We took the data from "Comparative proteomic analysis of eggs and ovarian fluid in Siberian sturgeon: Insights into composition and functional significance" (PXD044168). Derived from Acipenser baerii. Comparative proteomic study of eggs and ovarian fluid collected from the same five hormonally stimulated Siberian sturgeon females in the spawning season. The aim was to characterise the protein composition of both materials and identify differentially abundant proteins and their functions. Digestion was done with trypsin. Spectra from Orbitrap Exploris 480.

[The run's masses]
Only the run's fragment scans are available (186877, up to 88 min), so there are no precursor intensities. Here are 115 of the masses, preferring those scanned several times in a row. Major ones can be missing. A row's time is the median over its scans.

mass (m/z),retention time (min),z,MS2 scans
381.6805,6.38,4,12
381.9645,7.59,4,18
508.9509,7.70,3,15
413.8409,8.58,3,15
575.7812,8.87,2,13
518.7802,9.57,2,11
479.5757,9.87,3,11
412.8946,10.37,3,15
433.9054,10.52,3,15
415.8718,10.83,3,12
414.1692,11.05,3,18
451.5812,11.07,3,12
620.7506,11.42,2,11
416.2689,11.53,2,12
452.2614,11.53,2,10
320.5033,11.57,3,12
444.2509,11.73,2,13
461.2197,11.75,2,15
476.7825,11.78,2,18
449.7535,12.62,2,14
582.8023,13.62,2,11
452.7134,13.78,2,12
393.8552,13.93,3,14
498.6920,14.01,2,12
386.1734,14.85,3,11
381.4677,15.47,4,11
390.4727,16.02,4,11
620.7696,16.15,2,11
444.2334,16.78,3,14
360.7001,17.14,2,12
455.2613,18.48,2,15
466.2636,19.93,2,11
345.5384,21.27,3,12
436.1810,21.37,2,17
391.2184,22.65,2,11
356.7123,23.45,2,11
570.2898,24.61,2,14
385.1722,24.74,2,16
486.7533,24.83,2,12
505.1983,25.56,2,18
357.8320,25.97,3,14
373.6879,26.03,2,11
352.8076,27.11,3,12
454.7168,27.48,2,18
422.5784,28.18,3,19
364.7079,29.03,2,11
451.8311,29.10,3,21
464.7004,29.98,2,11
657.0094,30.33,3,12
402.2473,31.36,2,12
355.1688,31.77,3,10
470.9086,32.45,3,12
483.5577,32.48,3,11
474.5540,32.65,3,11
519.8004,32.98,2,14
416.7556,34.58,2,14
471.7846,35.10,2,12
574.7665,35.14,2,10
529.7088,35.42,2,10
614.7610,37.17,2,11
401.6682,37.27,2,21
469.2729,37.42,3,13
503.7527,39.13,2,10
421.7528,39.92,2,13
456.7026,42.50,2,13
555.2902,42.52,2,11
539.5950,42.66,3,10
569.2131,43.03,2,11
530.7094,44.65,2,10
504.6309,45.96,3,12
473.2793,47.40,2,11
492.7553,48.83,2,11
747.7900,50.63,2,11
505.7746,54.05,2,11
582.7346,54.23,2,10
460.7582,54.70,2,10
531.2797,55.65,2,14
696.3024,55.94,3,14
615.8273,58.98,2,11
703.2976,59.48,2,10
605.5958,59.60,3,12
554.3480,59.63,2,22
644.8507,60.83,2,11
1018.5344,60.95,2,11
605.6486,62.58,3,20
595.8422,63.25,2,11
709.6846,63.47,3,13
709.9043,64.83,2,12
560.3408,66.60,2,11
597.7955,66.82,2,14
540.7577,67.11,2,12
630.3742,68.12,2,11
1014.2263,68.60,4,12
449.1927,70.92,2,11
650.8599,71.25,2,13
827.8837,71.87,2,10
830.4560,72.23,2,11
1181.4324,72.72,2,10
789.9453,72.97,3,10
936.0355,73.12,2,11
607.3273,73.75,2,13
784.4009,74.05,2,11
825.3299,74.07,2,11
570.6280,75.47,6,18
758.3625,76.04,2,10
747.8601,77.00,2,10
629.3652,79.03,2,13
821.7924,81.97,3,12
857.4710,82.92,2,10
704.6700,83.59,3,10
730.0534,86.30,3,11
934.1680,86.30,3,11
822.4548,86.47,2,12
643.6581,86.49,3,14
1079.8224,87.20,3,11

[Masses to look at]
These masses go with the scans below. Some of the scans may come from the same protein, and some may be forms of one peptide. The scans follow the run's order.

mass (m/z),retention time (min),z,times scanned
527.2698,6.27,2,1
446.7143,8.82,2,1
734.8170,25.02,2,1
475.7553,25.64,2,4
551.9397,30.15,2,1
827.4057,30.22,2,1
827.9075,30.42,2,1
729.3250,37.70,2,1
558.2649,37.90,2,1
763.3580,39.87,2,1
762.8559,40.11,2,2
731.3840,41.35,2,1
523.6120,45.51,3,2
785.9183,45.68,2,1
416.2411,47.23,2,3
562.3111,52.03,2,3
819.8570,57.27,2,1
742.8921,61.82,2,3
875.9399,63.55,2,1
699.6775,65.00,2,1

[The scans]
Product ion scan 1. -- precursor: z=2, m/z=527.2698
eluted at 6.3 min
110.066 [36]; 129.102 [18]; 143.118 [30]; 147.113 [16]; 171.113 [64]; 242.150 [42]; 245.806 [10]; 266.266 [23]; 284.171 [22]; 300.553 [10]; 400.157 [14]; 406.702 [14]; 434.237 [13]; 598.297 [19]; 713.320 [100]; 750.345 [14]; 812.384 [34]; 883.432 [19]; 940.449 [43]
Peptide call: IGAVDADQHK
Chance of being right: 99%
Protein: Protein disulfide-isomerase A6 (EOD39_13565, A0A662YPL8, Acipenser ruthenus)
Annotation:
| m/z | ion |
|---|---|
| 129.102 | y1-H2O |
| 143.118 | a2 |
| 147.113 | y1 |
| 171.113 | b2 |
| 242.150 | b3 |
| 284.171 | y2 |
| 406.702 | y7(2+) |
| 598.297 | y5 |
| 713.320 | y6 |
| 812.384 | y7 |
| 883.432 | y8 |
| 940.449 | y9 |

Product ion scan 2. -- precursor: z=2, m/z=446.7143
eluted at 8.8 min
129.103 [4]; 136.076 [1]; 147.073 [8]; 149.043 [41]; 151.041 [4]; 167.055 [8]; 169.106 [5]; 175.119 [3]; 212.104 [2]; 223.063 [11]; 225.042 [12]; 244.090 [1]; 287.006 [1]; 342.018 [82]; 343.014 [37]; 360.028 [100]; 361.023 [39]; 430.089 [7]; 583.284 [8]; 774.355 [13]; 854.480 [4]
Peptide call: no peptide assigned

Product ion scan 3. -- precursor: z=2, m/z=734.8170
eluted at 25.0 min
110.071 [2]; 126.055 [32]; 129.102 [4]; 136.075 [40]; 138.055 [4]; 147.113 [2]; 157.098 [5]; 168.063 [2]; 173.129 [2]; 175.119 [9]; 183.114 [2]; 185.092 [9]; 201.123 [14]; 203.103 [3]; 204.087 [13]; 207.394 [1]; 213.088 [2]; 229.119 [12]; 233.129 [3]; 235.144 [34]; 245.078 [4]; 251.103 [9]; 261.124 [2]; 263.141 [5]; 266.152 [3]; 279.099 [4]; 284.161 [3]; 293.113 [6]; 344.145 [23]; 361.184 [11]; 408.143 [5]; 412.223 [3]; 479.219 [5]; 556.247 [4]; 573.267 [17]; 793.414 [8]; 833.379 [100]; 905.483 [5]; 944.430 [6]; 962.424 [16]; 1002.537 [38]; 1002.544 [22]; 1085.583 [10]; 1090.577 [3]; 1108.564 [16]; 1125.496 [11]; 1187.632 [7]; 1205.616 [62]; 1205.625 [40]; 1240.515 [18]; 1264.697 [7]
Peptide call: VEDYEPYPDEGR
Chance of being right: 99%
Protein: Protein transport protein Sec31A (EOD39_4879, A0A444UGI0, Acipenser ruthenus)
Annotation:
| m/z | ion |
|---|---|
| 136.075 | imm. Y |
| 175.119 | y1 |
| 185.092 | internal-PD-CO |
| 201.123 | a2 |
| 213.088 | internal-PD |
| 229.119 | b2 |
| 233.129 | internal-PY-CO |
| 245.078 | internal-ED |
| 251.103 | internal-DY-CO |
| 261.124 | internal-PY |
| 279.099 | internal-DY |
| 293.113 | internal-YE |
| 344.145 | b3 |
| 361.184 | y3 |
| 408.143 | internal-EDY |
| 573.267 | y5 |
| 833.379 | y7 |
| 962.424 | y8 |
| 1125.496 | y9 |
| 1240.515 | y10 |

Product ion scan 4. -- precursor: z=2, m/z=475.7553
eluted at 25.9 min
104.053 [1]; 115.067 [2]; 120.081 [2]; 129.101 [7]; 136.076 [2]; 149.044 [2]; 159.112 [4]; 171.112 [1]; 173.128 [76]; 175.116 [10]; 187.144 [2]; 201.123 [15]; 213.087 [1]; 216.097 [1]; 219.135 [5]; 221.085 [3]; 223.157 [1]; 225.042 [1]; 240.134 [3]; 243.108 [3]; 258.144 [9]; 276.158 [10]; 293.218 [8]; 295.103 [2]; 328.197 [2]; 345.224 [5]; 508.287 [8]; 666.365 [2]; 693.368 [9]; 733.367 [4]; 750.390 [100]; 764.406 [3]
Peptide call: SLGGQYGIR
Chance of being right: 98%
Protein: Protein disulfide-isomerase A6 (EOD39_13565, A0A662YPL8, Acipenser ruthenus)
Annotation:
| m/z | ion |
|---|---|
| 136.076 | imm. Y |
| 171.112 | internal-LG |
| 173.128 | a2 |
| 175.116 | y1 |
| 201.123 | b2 |
| 240.134 | b3-H2O |
| 243.108 | internal-GGQ |
| 258.144 | b3 |
| 328.197 | y3-NH3 |
| 345.224 | y3 |
| 508.287 | y4 |
| 693.368 | y6 |
| 733.367 | y7-NH3 |
| 750.390 | y7 |

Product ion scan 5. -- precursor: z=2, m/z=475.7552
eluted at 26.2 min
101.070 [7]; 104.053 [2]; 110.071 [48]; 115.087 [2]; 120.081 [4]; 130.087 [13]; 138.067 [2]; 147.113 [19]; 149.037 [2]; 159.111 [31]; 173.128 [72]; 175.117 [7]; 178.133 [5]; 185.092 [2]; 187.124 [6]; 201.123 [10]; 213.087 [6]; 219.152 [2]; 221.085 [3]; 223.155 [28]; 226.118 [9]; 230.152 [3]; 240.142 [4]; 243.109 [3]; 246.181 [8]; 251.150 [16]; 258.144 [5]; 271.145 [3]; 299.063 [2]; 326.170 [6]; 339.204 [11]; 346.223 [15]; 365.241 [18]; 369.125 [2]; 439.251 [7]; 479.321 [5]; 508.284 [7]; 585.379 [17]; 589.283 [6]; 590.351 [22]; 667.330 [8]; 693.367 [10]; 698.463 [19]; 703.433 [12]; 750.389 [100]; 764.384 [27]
The same precursor as scan 4 and at about the same time. Shared peaks include that scan's b2, b3, y1, y4, y6 and y7.
Peptide call: SLGGQYGIR
Chance of being right: 90%
Protein: Protein disulfide-isomerase A6 (EOD39_13565, A0A662YPL8, Acipenser ruthenus)
Annotation:
| m/z | ion |
|---|---|
| 101.070 | imm. Q |
| 173.128 | a2 |
| 175.117 | y1 |
| 201.123 | b2 |
| 230.152 | a3 |
| 243.109 | internal-GGQ |
| 258.144 | b3 |
| 508.284 | y4 |
| 693.367 | y6 |
| 750.389 | y7 |

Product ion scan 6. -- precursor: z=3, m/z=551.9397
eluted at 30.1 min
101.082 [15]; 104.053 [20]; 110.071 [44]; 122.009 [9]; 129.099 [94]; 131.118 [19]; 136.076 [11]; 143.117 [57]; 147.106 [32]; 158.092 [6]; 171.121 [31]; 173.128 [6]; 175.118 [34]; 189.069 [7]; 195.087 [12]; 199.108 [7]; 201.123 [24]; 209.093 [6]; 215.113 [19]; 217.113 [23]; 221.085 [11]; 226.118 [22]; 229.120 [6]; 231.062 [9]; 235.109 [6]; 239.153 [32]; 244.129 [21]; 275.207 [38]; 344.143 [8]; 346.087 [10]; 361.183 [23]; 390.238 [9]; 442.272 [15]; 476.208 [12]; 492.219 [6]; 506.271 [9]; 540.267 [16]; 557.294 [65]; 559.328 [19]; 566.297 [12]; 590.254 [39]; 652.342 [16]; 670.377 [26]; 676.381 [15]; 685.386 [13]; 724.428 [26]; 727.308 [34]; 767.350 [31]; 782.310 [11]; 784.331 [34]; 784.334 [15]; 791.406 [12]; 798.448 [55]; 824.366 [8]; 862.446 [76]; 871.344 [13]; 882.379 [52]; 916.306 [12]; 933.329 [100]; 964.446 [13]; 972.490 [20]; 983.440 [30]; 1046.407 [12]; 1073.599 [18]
Peptide call: KDVVDLTDDDFDKK selected as M+1
Chance of being right: 99%
Protein: Protein disulfide-isomerase A6 (EOD39_13565, A0A662YPL8, Acipenser ruthenus)
Annotation:
| m/z | ion |
|---|---|
| 226.118 | b2-H2O |
| 244.129 | b2 |
| 275.207 | y2 |
| 346.087 | internal-DDD |
| 390.238 | y3 |
| 442.272 | b4 |
| 492.219 | y8(2+) |
| 540.267 | b5-NH3 |
| 557.294 | b5 |
| 652.342 | y5 |
| 670.377 | b6 |
| 767.350 | y6 |
| 882.379 | y7 |
| 983.440 | y8 |

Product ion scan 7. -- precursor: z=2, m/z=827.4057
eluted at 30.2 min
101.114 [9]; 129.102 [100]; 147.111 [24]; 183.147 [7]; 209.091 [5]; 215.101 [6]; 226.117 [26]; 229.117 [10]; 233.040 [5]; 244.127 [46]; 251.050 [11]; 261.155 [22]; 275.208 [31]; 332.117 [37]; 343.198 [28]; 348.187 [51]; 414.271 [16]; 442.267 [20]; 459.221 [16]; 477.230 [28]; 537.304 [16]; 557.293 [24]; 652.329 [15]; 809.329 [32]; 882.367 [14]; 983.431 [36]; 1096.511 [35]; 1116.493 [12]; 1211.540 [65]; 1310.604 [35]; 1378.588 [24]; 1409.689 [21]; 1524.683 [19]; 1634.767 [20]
Peptide call: KDVVDLTDDDFDKK selected as M+1
Chance of being right: 99%
Protein: Protein disulfide-isomerase A6 (EOD39_13565, A0A662YPL8, Acipenser ruthenus)
Annotation:
| m/z | ion |
|---|---|
| 129.102 | y1-H2O |
| 147.111 | y1 |
| 215.101 | internal-DV |
| 226.117 | b2-H2O |
| 229.117 | internal-DL |
| 244.127 | b2 |
| 275.208 | y2 |
| 343.198 | b3 |
| 414.271 | a4 |
| 442.267 | b4 |
| 537.304 | y4 |
| 557.293 | b5 |
| 652.329 | y5 |
| 882.367 | y7 |
| 983.431 | y8 |
| 1096.511 | y9 |
| 1116.493 | b10 |
| 1211.540 | y10 |
| 1310.604 | y11 |
| 1378.588 | b12 |
| 1409.689 | y12 |
| 1524.683 | y13 |

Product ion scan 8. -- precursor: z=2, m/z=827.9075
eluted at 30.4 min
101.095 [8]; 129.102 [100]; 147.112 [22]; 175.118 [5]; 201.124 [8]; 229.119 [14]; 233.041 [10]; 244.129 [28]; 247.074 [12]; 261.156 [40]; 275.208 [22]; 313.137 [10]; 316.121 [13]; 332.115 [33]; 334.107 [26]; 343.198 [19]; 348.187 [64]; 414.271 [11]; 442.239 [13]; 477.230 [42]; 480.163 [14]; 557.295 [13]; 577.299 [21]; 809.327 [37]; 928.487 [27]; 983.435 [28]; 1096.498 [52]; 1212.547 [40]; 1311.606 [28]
Peptide call: KDVVDLTDDDFDKK selected as M+2
Chance of being right: 90%
Protein: Protein disulfide-isomerase A6 (EOD39_13565, A0A662YPL8, Acipenser ruthenus)
Annotation:
| m/z | ion |
|---|---|
| 129.102 | y1-H2O |
| 147.112 | y1 |
| 244.129 | b2 |
| 275.208 | y2 |
| 343.198 | b3 |
| 557.295 | b5 |
| 983.435 | y8 |
| 1096.498 | y9 |

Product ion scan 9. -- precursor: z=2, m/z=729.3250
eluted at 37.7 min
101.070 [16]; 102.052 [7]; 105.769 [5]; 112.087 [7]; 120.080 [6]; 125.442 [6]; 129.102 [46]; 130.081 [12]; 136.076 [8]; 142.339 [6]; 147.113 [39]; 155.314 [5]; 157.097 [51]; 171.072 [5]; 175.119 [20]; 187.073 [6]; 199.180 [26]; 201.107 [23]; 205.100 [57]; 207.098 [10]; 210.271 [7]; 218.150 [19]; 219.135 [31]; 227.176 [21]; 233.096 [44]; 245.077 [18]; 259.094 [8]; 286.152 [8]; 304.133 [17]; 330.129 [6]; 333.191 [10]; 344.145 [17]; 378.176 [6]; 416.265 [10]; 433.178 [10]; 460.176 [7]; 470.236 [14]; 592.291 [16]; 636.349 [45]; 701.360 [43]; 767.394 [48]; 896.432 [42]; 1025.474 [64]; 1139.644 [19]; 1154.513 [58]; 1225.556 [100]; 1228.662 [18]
Peptide call: TMAEEEMGYIQR
Chance of being right: 99%
Protein: 28S ribosomal protein S36, mitochondrial-like isoform X2 (MRPS36, A0AAD8FND6, Acipenser oxyrinchus)
Annotation:
| m/z | ion |
|---|---|
| 101.070 | imm. Q |
| 112.087 | imm. R-NH3 |
| 136.076 | imm. Y |
| 175.119 | y1 |
| 205.100 | a2 |
| 233.096 | b2 |
| 259.094 | internal-EE |
| 286.152 | y2-NH3 |
| 304.133 | b3 |
| 330.129 | internal-AEE |
| 416.265 | y3 |
| 433.178 | b4 |
| 636.349 | y5 |
| 767.394 | y6 |
| 896.432 | y7 |
| 1025.474 | y8 |
| 1154.513 | y9 |
| 1225.556 | y10 |

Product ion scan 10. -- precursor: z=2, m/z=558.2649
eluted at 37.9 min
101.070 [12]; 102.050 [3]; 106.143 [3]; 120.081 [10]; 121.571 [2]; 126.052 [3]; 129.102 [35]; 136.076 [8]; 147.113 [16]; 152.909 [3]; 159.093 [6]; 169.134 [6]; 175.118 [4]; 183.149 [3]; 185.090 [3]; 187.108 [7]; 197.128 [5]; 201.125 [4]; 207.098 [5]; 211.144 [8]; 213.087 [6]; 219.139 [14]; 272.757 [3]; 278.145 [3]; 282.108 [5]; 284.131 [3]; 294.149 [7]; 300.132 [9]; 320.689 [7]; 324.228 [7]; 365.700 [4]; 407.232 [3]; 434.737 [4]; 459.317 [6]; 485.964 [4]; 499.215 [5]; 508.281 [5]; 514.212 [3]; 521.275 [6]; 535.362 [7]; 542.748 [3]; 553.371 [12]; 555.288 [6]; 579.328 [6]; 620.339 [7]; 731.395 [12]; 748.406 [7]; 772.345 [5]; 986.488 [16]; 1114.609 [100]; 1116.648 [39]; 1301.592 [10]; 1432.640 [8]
Peptide call: no confident match
A peptide near this m/z would explain some peaks: KTPLLPDSAQVNIM(+15.99)K, 3+, precursor 557.64. Ions: y1 147.113, y2 294.149, y3 407.232, y4 521.275, b5 553.371, y5 620.339, y6 748.406

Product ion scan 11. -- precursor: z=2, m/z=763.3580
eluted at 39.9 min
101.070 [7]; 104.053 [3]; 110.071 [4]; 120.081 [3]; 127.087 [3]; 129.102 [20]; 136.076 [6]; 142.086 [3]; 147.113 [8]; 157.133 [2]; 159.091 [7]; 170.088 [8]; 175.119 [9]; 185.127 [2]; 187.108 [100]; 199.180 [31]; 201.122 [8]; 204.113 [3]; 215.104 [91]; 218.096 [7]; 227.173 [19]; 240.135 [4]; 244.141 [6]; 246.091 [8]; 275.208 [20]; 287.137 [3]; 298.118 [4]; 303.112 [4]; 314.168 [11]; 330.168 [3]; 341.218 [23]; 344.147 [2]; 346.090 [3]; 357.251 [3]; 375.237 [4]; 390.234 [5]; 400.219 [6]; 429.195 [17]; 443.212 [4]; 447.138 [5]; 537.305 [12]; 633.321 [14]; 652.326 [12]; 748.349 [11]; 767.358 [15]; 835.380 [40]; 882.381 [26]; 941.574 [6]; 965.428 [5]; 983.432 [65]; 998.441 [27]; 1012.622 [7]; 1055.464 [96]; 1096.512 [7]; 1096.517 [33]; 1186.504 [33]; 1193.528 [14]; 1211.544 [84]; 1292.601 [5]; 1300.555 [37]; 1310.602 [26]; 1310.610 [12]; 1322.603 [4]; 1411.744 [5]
Peptide call: DVVDLTDDDFDKK selected as M+1
Chance of being right: 99%
Protein: Protein disulfide-isomerase A6 (EOD39_13565, A0A662YPL8, Acipenser ruthenus)
Annotation:
| m/z | ion |
|---|---|
| 120.081 | imm. F |
| 129.102 | y1-H2O |
| 147.113 | y1 |
| 187.108 | a2 |
| 215.104 | b2 |
| 275.208 | y2 |
| 314.168 | b3 |
| 330.168 | internal-DLT |
| 346.090 | internal-DDD |
| 390.234 | y3 |
| 429.195 | b4 |
| 447.138 | internal-TDDD |
| 537.305 | y4 |
| 652.326 | y5 |
| 767.358 | y6 |
| 882.381 | y7 |
| 965.428 | y8-H2O |
| 983.432 | y8 |
| 1096.517 | y9 |
| 1193.528 | y10-H2O |
| 1211.544 | y10 |
| 1292.601 | y11-H2O |
| 1310.610 | y11 |

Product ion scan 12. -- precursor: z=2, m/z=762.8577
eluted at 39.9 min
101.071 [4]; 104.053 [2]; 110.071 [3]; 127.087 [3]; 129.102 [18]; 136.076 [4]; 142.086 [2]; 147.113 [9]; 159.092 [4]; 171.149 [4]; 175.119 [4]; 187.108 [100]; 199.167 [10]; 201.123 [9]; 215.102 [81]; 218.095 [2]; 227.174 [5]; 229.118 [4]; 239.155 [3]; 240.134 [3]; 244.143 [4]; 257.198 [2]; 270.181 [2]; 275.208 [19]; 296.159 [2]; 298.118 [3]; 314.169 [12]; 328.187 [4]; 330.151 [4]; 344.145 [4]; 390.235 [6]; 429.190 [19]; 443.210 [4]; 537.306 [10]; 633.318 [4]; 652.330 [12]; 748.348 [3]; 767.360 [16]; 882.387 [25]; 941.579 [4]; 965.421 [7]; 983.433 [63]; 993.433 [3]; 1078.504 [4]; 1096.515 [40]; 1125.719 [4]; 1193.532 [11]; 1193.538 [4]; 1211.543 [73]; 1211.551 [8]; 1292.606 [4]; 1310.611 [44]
Peptide call: DVVDLTDDDFDKK
Chance of being right: 99%
Protein: Protein disulfide-isomerase A6 (EOD39_13565, A0A662YPL8, Acipenser ruthenus)
Annotation:
| m/z | ion |
|---|---|
| 129.102 | y1-H2O |
| 147.113 | y1 |
| 187.108 | a2 |
| 201.123 | internal-DL-CO |
| 215.102 | b2 |
| 229.118 | internal-DL |
| 257.198 | y2-H2O |
| 275.208 | y2 |
| 296.159 | b3-H2O |
| 314.169 | b3 |
| 328.187 | internal-VDL |
| 390.235 | y3 |
| 537.306 | y4 |
| 652.330 | y5 |
| 767.360 | y6 |
| 882.387 | y7 |
| 965.421 | y8-H2O |
| 983.433 | y8 |
| 1078.504 | y9-H2O |
| 1096.515 | y9 |
| 1193.532 | y10-H2O |
| 1211.543 | y10 |
| 1292.606 | y11-H2O |
| 1310.611 | y11 |

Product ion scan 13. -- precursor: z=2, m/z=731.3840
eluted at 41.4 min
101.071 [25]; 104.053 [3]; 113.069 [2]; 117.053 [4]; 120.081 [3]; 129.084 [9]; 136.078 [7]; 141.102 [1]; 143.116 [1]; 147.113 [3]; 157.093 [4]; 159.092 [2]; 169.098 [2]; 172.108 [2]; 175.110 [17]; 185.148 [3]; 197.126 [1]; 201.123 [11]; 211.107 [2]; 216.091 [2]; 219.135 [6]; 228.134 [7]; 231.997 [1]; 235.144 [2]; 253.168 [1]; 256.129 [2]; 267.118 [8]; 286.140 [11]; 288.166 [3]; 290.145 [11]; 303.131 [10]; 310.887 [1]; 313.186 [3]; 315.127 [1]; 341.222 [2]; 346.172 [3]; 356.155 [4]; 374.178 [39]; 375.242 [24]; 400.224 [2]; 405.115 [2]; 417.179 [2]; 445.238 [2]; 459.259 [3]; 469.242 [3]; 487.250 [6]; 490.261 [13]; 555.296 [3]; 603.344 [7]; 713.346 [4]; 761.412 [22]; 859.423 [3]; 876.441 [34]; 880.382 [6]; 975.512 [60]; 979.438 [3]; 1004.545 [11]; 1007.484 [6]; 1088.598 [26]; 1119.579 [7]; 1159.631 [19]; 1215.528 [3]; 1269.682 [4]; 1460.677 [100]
Peptide call: SSQAIVDSALN(+0.98)SLR
Chance of being right: 99%
Protein: Protein disulfide-isomerase A6 (EOD39_13565, A0A662YPL8, Acipenser ruthenus)
Annotation:
| m/z | ion |
|---|---|
| 101.071 | imm. Q |
| 303.131 | b3 |
| 313.186 | internal-QAI |
| 356.155 | b4-H2O |
| 375.242 | y3 |
| 459.259 | a5 |
| 469.242 | b5-H2O |
| 487.250 | b5 |
| 490.261 | y4 |
| 603.344 | y5 |
| 761.412 | y7 |
| 859.423 | b9 |
| 876.441 | y8 |
| 975.512 | y9 |
| 1088.598 | y10 |
| 1159.631 | y11 |
| 1269.682 | y12-H2O |

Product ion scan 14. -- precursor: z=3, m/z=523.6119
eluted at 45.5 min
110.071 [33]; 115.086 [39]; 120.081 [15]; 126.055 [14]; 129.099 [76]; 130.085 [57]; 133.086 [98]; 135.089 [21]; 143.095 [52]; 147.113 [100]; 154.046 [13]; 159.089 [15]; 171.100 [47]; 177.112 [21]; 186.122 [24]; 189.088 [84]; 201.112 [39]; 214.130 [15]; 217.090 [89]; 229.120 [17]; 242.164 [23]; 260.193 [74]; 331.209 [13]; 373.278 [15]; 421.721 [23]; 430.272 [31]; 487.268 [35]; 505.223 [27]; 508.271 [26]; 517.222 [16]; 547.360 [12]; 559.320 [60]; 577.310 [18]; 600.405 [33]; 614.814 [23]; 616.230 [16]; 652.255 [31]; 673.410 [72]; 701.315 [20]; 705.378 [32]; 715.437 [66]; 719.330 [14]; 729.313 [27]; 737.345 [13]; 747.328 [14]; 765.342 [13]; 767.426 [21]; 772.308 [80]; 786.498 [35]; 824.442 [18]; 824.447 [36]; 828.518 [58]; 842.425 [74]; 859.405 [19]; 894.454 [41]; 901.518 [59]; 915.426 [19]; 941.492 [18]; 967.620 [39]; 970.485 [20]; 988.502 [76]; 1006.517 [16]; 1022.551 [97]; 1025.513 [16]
Peptide call: LGAVDATVHQMIASR
Chance of being right: 90%
Protein: Protein disulfide-isomerase A6 (EOD39_13565, A0A662YPL8, Acipenser ruthenus)
Annotation:
| m/z | ion |
|---|---|
| 110.071 | imm. H |
| 421.721 | y7(2+) |
| 577.310 | y5 |
| 614.814 | y11(2+) |
| 705.378 | y6 |
| 842.425 | y7 |
| 941.492 | y8 |
| 1025.513 | y9-NH3 |

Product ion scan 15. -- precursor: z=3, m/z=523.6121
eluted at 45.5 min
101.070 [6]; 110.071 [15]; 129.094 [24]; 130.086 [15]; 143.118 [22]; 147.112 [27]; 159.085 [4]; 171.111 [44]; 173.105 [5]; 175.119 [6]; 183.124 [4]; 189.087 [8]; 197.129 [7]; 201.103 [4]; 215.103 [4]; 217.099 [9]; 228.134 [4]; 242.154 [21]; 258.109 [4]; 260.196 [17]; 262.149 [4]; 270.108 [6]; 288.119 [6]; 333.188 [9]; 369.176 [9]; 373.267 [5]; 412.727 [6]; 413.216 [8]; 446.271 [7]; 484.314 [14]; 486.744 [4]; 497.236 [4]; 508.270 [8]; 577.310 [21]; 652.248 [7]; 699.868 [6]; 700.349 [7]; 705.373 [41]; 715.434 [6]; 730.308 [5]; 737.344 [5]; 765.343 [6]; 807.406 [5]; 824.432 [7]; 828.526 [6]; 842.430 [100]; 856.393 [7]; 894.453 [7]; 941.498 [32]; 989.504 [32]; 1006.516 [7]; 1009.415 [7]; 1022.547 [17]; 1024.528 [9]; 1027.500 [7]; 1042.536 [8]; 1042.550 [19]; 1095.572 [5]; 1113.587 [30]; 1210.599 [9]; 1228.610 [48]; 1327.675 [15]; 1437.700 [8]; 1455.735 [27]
The same precursor as scan 14 and at about the same time. Shared peaks include that scan's y5, y6, y7 and y8.
Peptide call: LGAVDATVHQMIASR
Chance of being right: 99%
Protein: Protein disulfide-isomerase A6 (EOD39_13565, A0A662YPL8, Acipenser ruthenus)
Annotation:
| m/z | ion |
|---|---|
| 101.070 | imm. Q |
| 110.071 | imm. H |
| 143.118 | a2 |
| 171.111 | b2 |
| 175.119 | y1 |
| 215.103 | internal-VD |
| 228.134 | internal-GAV |
| 242.154 | b3 |
| 262.149 | y2 |
| 270.108 | internal-DAT-H2O |
| 288.119 | internal-DAT |
| 333.188 | y3 |
| 446.271 | y4 |
| 577.310 | y5 |
| 699.868 | y13(2+) |
| 705.373 | y6 |
| 824.432 | y7-H2O |
| 842.430 | y7 |
| 941.498 | y8 |
| 1024.528 | y9-H2O |
| 1042.550 | y9 |
| 1095.572 | y10-H2O |
| 1113.587 | y10 |
| 1210.599 | y11-H2O |
| 1228.610 | y11 |
| 1327.675 | y12 |
| 1437.700 | y14-H2O |
| 1455.735 | y14 |

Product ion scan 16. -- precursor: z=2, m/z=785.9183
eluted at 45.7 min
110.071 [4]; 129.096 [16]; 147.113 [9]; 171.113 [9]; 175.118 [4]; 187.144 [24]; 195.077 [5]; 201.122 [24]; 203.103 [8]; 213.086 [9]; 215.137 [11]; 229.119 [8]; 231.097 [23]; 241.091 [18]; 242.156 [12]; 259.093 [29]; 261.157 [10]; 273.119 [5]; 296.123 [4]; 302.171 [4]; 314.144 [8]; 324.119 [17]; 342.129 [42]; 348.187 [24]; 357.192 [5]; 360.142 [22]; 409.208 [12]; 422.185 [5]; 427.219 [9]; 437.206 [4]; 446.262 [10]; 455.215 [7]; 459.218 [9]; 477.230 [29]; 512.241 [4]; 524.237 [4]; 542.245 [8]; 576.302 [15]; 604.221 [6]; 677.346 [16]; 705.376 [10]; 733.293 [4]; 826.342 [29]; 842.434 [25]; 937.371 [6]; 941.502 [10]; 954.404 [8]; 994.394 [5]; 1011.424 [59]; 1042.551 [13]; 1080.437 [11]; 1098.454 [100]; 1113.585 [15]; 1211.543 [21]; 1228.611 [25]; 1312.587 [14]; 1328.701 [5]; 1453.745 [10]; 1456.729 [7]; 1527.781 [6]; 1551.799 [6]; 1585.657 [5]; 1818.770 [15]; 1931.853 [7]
Peptide call: LGAVDATVHQMIASR selected as M+2
Chance of being right: 90%
Protein: Protein disulfide-isomerase A6 (EOD39_13565, A0A662YPL8, Acipenser ruthenus)
Annotation:
| m/z | ion |
|---|---|
| 110.071 | imm. H |
| 171.113 | b2 |
| 175.118 | y1 |
| 705.376 | y6 |
| 842.434 | y7 |
| 941.502 | y8 |
| 1042.551 | y9 |
| 1113.585 | y10 |
| 1228.611 | y11 |

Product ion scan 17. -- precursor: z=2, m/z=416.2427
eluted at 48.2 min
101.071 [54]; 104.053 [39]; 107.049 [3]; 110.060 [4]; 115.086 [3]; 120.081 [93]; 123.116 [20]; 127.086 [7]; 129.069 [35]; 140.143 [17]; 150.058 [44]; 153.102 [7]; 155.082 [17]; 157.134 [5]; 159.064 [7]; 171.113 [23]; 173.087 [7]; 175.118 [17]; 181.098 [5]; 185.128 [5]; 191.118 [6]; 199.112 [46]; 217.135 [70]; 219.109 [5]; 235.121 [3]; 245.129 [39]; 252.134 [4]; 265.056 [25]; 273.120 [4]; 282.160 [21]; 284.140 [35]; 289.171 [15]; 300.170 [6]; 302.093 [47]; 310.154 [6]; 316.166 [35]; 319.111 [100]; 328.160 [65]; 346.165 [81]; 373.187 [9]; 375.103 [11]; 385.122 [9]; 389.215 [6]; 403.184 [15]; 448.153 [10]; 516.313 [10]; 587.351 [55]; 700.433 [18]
Peptide call: MLALIN(+0.98)R
Chance of being right: 80%
Lower-ranked matches: MLALLDR - 15%
Protein: ADP-ribosylation factor-like protein 8B-A (arl8ba, A0AAD8D3B9, Acipenser oxyrinchus), if the peptide is right
Annotation, taking the likeliest candidate:
| m/z | ion |
|---|---|
| 104.053 | imm. M |
| 175.118 | y1 |
| 217.135 | a2 |
| 245.129 | b2 |
| 273.120 | y2-NH3 |
| 316.166 | b3 |
| 516.313 | y4 |
| 587.351 | y5 |
| 700.433 | y6 |

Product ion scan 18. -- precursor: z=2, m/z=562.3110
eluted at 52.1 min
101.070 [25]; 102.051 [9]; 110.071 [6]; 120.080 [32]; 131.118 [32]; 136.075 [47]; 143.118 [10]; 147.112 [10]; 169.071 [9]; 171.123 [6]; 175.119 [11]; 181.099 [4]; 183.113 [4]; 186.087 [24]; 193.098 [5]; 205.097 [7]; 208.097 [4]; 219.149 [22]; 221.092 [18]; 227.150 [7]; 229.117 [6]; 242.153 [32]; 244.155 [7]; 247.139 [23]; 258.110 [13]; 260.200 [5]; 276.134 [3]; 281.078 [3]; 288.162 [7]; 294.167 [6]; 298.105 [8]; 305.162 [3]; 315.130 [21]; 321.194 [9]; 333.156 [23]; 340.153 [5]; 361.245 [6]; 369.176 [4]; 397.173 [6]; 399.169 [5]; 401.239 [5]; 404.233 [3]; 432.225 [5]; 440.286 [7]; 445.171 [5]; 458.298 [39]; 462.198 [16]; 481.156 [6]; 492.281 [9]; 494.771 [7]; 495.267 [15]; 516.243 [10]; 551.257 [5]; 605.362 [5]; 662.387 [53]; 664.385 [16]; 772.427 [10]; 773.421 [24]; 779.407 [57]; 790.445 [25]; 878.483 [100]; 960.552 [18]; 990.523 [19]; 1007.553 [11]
Peptide call: YGIQGFPTIK
Chance of being right: 99%
Protein: Protein disulfide-isomerase A6 (EOD39_13565, A0A662YPL8, Acipenser ruthenus)
Annotation:
| m/z | ion |
|---|---|
| 101.070 | imm. Q |
| 120.080 | imm. F |
| 136.075 | imm. Y |
| 147.112 | y1 |
| 193.098 | a2 |
| 221.092 | b2 |
| 260.200 | y2 |
| 333.156 | internal-QGF |
| 361.245 | y3 |
| 440.286 | y4-H2O |
| 458.298 | y4 |
| 605.362 | y5 |
| 662.387 | y6 |
| 773.421 | y7-NH3 |
| 790.445 | y7 |
| 960.552 | y9 |

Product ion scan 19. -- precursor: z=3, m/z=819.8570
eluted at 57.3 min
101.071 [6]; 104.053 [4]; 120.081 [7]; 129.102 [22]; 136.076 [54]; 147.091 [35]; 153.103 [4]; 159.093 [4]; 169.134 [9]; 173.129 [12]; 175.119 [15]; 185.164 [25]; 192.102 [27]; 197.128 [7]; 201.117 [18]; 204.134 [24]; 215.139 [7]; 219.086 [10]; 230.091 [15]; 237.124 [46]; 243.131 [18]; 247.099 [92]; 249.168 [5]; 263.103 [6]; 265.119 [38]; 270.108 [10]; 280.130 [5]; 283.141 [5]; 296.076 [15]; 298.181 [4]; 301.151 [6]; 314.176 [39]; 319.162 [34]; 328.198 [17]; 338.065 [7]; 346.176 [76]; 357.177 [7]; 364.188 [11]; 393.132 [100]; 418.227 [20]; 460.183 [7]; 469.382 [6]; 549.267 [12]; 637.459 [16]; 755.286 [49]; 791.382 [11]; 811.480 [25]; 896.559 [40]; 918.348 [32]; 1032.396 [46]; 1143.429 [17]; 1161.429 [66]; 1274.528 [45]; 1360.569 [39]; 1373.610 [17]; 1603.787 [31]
Peptide call: unidentified

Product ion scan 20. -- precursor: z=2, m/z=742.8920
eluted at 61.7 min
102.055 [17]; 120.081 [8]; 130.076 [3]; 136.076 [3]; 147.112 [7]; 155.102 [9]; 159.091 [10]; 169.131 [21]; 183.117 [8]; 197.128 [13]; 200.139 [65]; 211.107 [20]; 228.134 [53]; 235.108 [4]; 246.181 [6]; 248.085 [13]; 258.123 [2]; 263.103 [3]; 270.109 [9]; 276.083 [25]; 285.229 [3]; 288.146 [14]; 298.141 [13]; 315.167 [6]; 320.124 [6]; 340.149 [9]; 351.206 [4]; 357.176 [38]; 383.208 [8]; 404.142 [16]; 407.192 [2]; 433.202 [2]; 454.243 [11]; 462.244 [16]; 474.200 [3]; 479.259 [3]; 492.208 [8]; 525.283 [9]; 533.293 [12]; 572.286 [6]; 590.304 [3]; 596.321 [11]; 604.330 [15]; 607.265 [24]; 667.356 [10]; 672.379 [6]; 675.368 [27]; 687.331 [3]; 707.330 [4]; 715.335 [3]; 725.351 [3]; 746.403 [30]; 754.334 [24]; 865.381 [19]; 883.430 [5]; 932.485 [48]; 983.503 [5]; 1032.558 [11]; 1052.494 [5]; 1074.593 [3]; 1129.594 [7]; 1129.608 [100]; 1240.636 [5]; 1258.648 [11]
Peptide call: NLEPVWAAAASEVK
Chance of being right: 99%
Protein: Protein disulfide-isomerase A6 (EOD39_13565, A0A662YPL8, Acipenser ruthenus)
Annotation:
| m/z | ion |
|---|---|
| 102.055 | imm. E |
| 147.112 | y1 |
| 159.091 | imm. W |
| 200.139 | a2 |
| 211.107 | b2-NH3 |
| 228.134 | b2 |
| 246.181 | y2 |
| 340.149 | b3-NH3 |
| 357.176 | b3 |
| 383.208 | internal-PVW |
| 454.243 | internal-PVWA |
| 525.283 | internal-PVWAA |
| 533.293 | y5 |
| 596.321 | internal-PVWAAA |
| 604.330 | y6 |
| 675.368 | y7 |
| 746.403 | y8 |
| 932.485 | y9 |

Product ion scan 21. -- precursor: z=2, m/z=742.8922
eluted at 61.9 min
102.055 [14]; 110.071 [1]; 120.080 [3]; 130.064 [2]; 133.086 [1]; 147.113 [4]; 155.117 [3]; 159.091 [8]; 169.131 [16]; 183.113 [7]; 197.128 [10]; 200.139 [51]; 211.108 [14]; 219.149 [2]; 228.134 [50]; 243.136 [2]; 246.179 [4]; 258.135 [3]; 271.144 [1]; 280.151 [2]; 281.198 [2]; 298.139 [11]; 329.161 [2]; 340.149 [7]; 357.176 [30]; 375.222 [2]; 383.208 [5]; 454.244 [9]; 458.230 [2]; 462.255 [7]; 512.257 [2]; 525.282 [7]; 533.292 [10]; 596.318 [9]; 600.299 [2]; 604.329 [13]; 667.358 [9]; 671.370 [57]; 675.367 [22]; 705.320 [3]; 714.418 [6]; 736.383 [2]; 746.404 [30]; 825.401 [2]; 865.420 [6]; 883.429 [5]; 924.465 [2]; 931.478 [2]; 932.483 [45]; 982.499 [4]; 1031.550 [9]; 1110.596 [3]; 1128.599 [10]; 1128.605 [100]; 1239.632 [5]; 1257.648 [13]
Same precursor as scan 20 and at about the same time. Shared peaks include scan 20's b3, y1, y2, y5, y6, y7, y8 and y9.
Peptide call: NLEPVWAAAASEVK
Chance of being right: 99%
Protein: Protein disulfide-isomerase A6 (EOD39_13565, A0A662YPL8, Acipenser ruthenus)
Annotation:
| m/z | ion |
|---|---|
| 102.055 | imm. E |
| 147.113 | y1 |
| 159.091 | imm. W |
| 169.131 | internal-PV-CO |
| 197.128 | internal-PV |
| 200.139 | a2 |
| 211.108 | b2-NH3 |
| 228.134 | b2 |
| 243.136 | internal-LE |
| 246.179 | y2 |
| 329.161 | internal-WAA |
| 340.149 | b3-NH3 |
| 357.176 | b3 |
| 375.222 | y3 |
| 383.208 | internal-PVW |
| 454.244 | internal-PVWA |
| 458.230 | y9-NH3(2+) |
| 462.255 | y4 |
| 525.282 | internal-PVWAA |
| 533.292 | y5 |
| 596.318 | internal-PVWAAA |
| 604.329 | y6 |
| 675.367 | y7 |
| 746.404 | y8 |
| 932.483 | y9 |
| 1031.550 | y10 |
| 1110.596 | y11-H2O |
| 1128.605 | y11 |
| 1239.632 | y12-H2O |
| 1257.648 | y12 |

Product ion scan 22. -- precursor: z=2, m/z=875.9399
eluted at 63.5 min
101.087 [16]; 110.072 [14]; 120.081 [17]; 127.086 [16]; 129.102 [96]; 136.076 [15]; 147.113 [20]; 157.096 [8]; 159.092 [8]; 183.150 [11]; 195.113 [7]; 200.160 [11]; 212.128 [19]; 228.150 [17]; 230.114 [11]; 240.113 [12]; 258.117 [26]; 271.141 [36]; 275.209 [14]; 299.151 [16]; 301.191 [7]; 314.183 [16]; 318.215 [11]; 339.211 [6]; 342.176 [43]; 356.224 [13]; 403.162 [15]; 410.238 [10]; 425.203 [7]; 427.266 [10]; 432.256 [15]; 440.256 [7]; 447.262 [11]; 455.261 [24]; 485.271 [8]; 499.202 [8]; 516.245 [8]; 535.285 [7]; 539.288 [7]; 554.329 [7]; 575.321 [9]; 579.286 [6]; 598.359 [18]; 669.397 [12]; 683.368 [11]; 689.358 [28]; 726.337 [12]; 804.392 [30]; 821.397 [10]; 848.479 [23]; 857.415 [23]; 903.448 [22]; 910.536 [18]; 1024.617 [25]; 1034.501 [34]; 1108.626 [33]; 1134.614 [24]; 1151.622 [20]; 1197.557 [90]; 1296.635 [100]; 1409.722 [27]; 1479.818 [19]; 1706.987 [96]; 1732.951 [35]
Peptide call: GVNAIVYMVDAADREK
Chance of being right: 99%
Protein: ADP-ribosylation factor-like protein 8B-A (arl8ba, A0AAD8D3B9, Acipenser oxyrinchus)
Annotation:
| m/z | ion |
|---|---|
| 129.102 | a2 |
| 136.076 | imm. Y |
| 147.113 | y1 |
| 157.096 | b2 |
| 271.141 | b3 |
| 314.183 | a4 |
| 342.176 | b4 |
| 427.266 | a5 |
| 432.256 | y3 |
| 447.262 | internal-AIVY |
| 455.261 | b5 |
| 554.329 | b6 |
| 689.358 | y6 |
| 804.392 | y7 |
| 903.448 | y8 |
| 1034.501 | y9 |
| 1197.557 | y10 |
| 1296.635 | y11 |
| 1409.722 | y12 |

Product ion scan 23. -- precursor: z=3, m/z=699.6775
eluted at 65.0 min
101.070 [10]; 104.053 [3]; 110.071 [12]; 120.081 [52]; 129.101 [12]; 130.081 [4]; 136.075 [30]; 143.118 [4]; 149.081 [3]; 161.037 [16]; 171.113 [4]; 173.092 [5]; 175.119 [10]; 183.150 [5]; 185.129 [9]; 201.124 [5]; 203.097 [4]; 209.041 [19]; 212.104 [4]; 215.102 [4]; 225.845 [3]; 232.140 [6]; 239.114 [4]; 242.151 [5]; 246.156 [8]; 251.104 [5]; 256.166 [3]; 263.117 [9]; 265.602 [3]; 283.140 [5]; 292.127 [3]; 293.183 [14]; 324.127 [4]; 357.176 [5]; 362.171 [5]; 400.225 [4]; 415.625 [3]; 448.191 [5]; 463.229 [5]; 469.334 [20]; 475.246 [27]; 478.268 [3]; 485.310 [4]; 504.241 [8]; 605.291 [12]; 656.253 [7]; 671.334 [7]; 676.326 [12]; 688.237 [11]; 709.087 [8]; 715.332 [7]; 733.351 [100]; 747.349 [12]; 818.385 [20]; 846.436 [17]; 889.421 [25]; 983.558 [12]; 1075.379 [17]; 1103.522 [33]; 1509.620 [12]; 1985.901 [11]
Peptide call: FYHADLAAVDFIGATEEAR selected as M+1
Chance of being right: 99%
Protein: Leukocyte elastase inhibitor (EOD39_3848, A0A444UL30, Acipenser ruthenus)
Annotation:
| m/z | ion |
|---|---|
| 110.071 | imm. H |
| 120.081 | imm. F |
| 136.075 | imm. Y |
| 143.118 | internal-AV-CO |
| 171.113 | internal-AV |
| 173.092 | internal-AT |
| 175.119 | y1 |
| 185.129 | internal-LA |
| 215.102 | internal-VD |
| 242.151 | internal-AAV |
| 246.156 | y2 |
| 256.166 | internal-LAA |
| 283.140 | a2 |
| 357.176 | internal-AAVD |
| 362.171 | internal-VDF |
| 504.241 | y4 |
| 605.291 | y5 |
| 676.326 | y6 |
| 715.332 | y7-H2O |
| 733.351 | y7 |
| 747.349 | b6 |
| 818.385 | b7 |
| 846.436 | y8 |
| 889.421 | b8 |
| 1103.522 | b10 |

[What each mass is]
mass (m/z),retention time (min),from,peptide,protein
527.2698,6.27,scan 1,IGAVDADQHK,Protein disulfide-isomerase A6 (A0A662YPL8)
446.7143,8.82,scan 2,unlabelled,-
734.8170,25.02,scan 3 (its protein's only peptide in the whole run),VEDYEPYPDEGR,Protein transport protein Sec31A (A0A444UGI0) (rests on one peptide)
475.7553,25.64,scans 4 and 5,SLGGQYGIR,Protein disulfide-isomerase A6 (A0A662YPL8)
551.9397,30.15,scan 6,KDVVDLTDDDFDKK selected as M+1,Protein disulfide-isomerase A6 (A0A662YPL8)
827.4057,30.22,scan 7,KDVVDLTDDDFDKK selected as M+1,Protein disulfide-isomerase A6 (A0A662YPL8)
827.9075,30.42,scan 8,KDVVDLTDDDFDKK selected as M+2,Protein disulfide-isomerase A6 (A0A662YPL8)
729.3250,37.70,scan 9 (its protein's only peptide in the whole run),TMAEEEMGYIQR,MRPS36 (rests on one peptide)
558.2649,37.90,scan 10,unlabelled,-
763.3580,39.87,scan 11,DVVDLTDDDFDKK selected as M+1,Protein disulfide-isomerase A6 (A0A662YPL8)
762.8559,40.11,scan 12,DVVDLTDDDFDKK,Protein disulfide-isomerase A6 (A0A662YPL8)
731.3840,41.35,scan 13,SSQAIVDSALN(+0.98)SLR,Protein disulfide-isomerase A6 (A0A662YPL8)
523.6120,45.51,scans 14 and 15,LGAVDATVHQMIASR,Protein disulfide-isomerase A6 (A0A662YPL8)
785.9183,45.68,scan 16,LGAVDATVHQMIASR selected as M+2,Protein disulfide-isomerase A6 (A0A662YPL8)
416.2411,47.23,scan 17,MLALIN(+0.98)R (uncertain),"arl8ba, if the peptide is right"
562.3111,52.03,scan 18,YGIQGFPTIK,Protein disulfide-isomerase A6 (A0A662YPL8)
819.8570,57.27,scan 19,unlabelled,-
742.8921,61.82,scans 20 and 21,NLEPVWAAAASEVK,Protein disulfide-isomerase A6 (A0A662YPL8)
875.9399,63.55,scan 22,GVNAIVYMVDAADREK,arl8ba
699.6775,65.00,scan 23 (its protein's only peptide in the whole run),FYHADLAAVDFIGATEEAR selected as M+1,Leukocyte elastase inhibitor (A0A444UL30) (rests on one peptide)

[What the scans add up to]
- Scans 1, 4, 5, 6, 7, 8, 11, 12, 13, 14, 15, 16, 18, 20 and 21: 8 peptides of Protein disulfide-isomerase A6 (EOD39_13565, A0A662YPL8, Acipenser ruthenus). These scans cover residues 83-101, 124-137, 162-175, 197-210 and 219-243 of its 442 residues.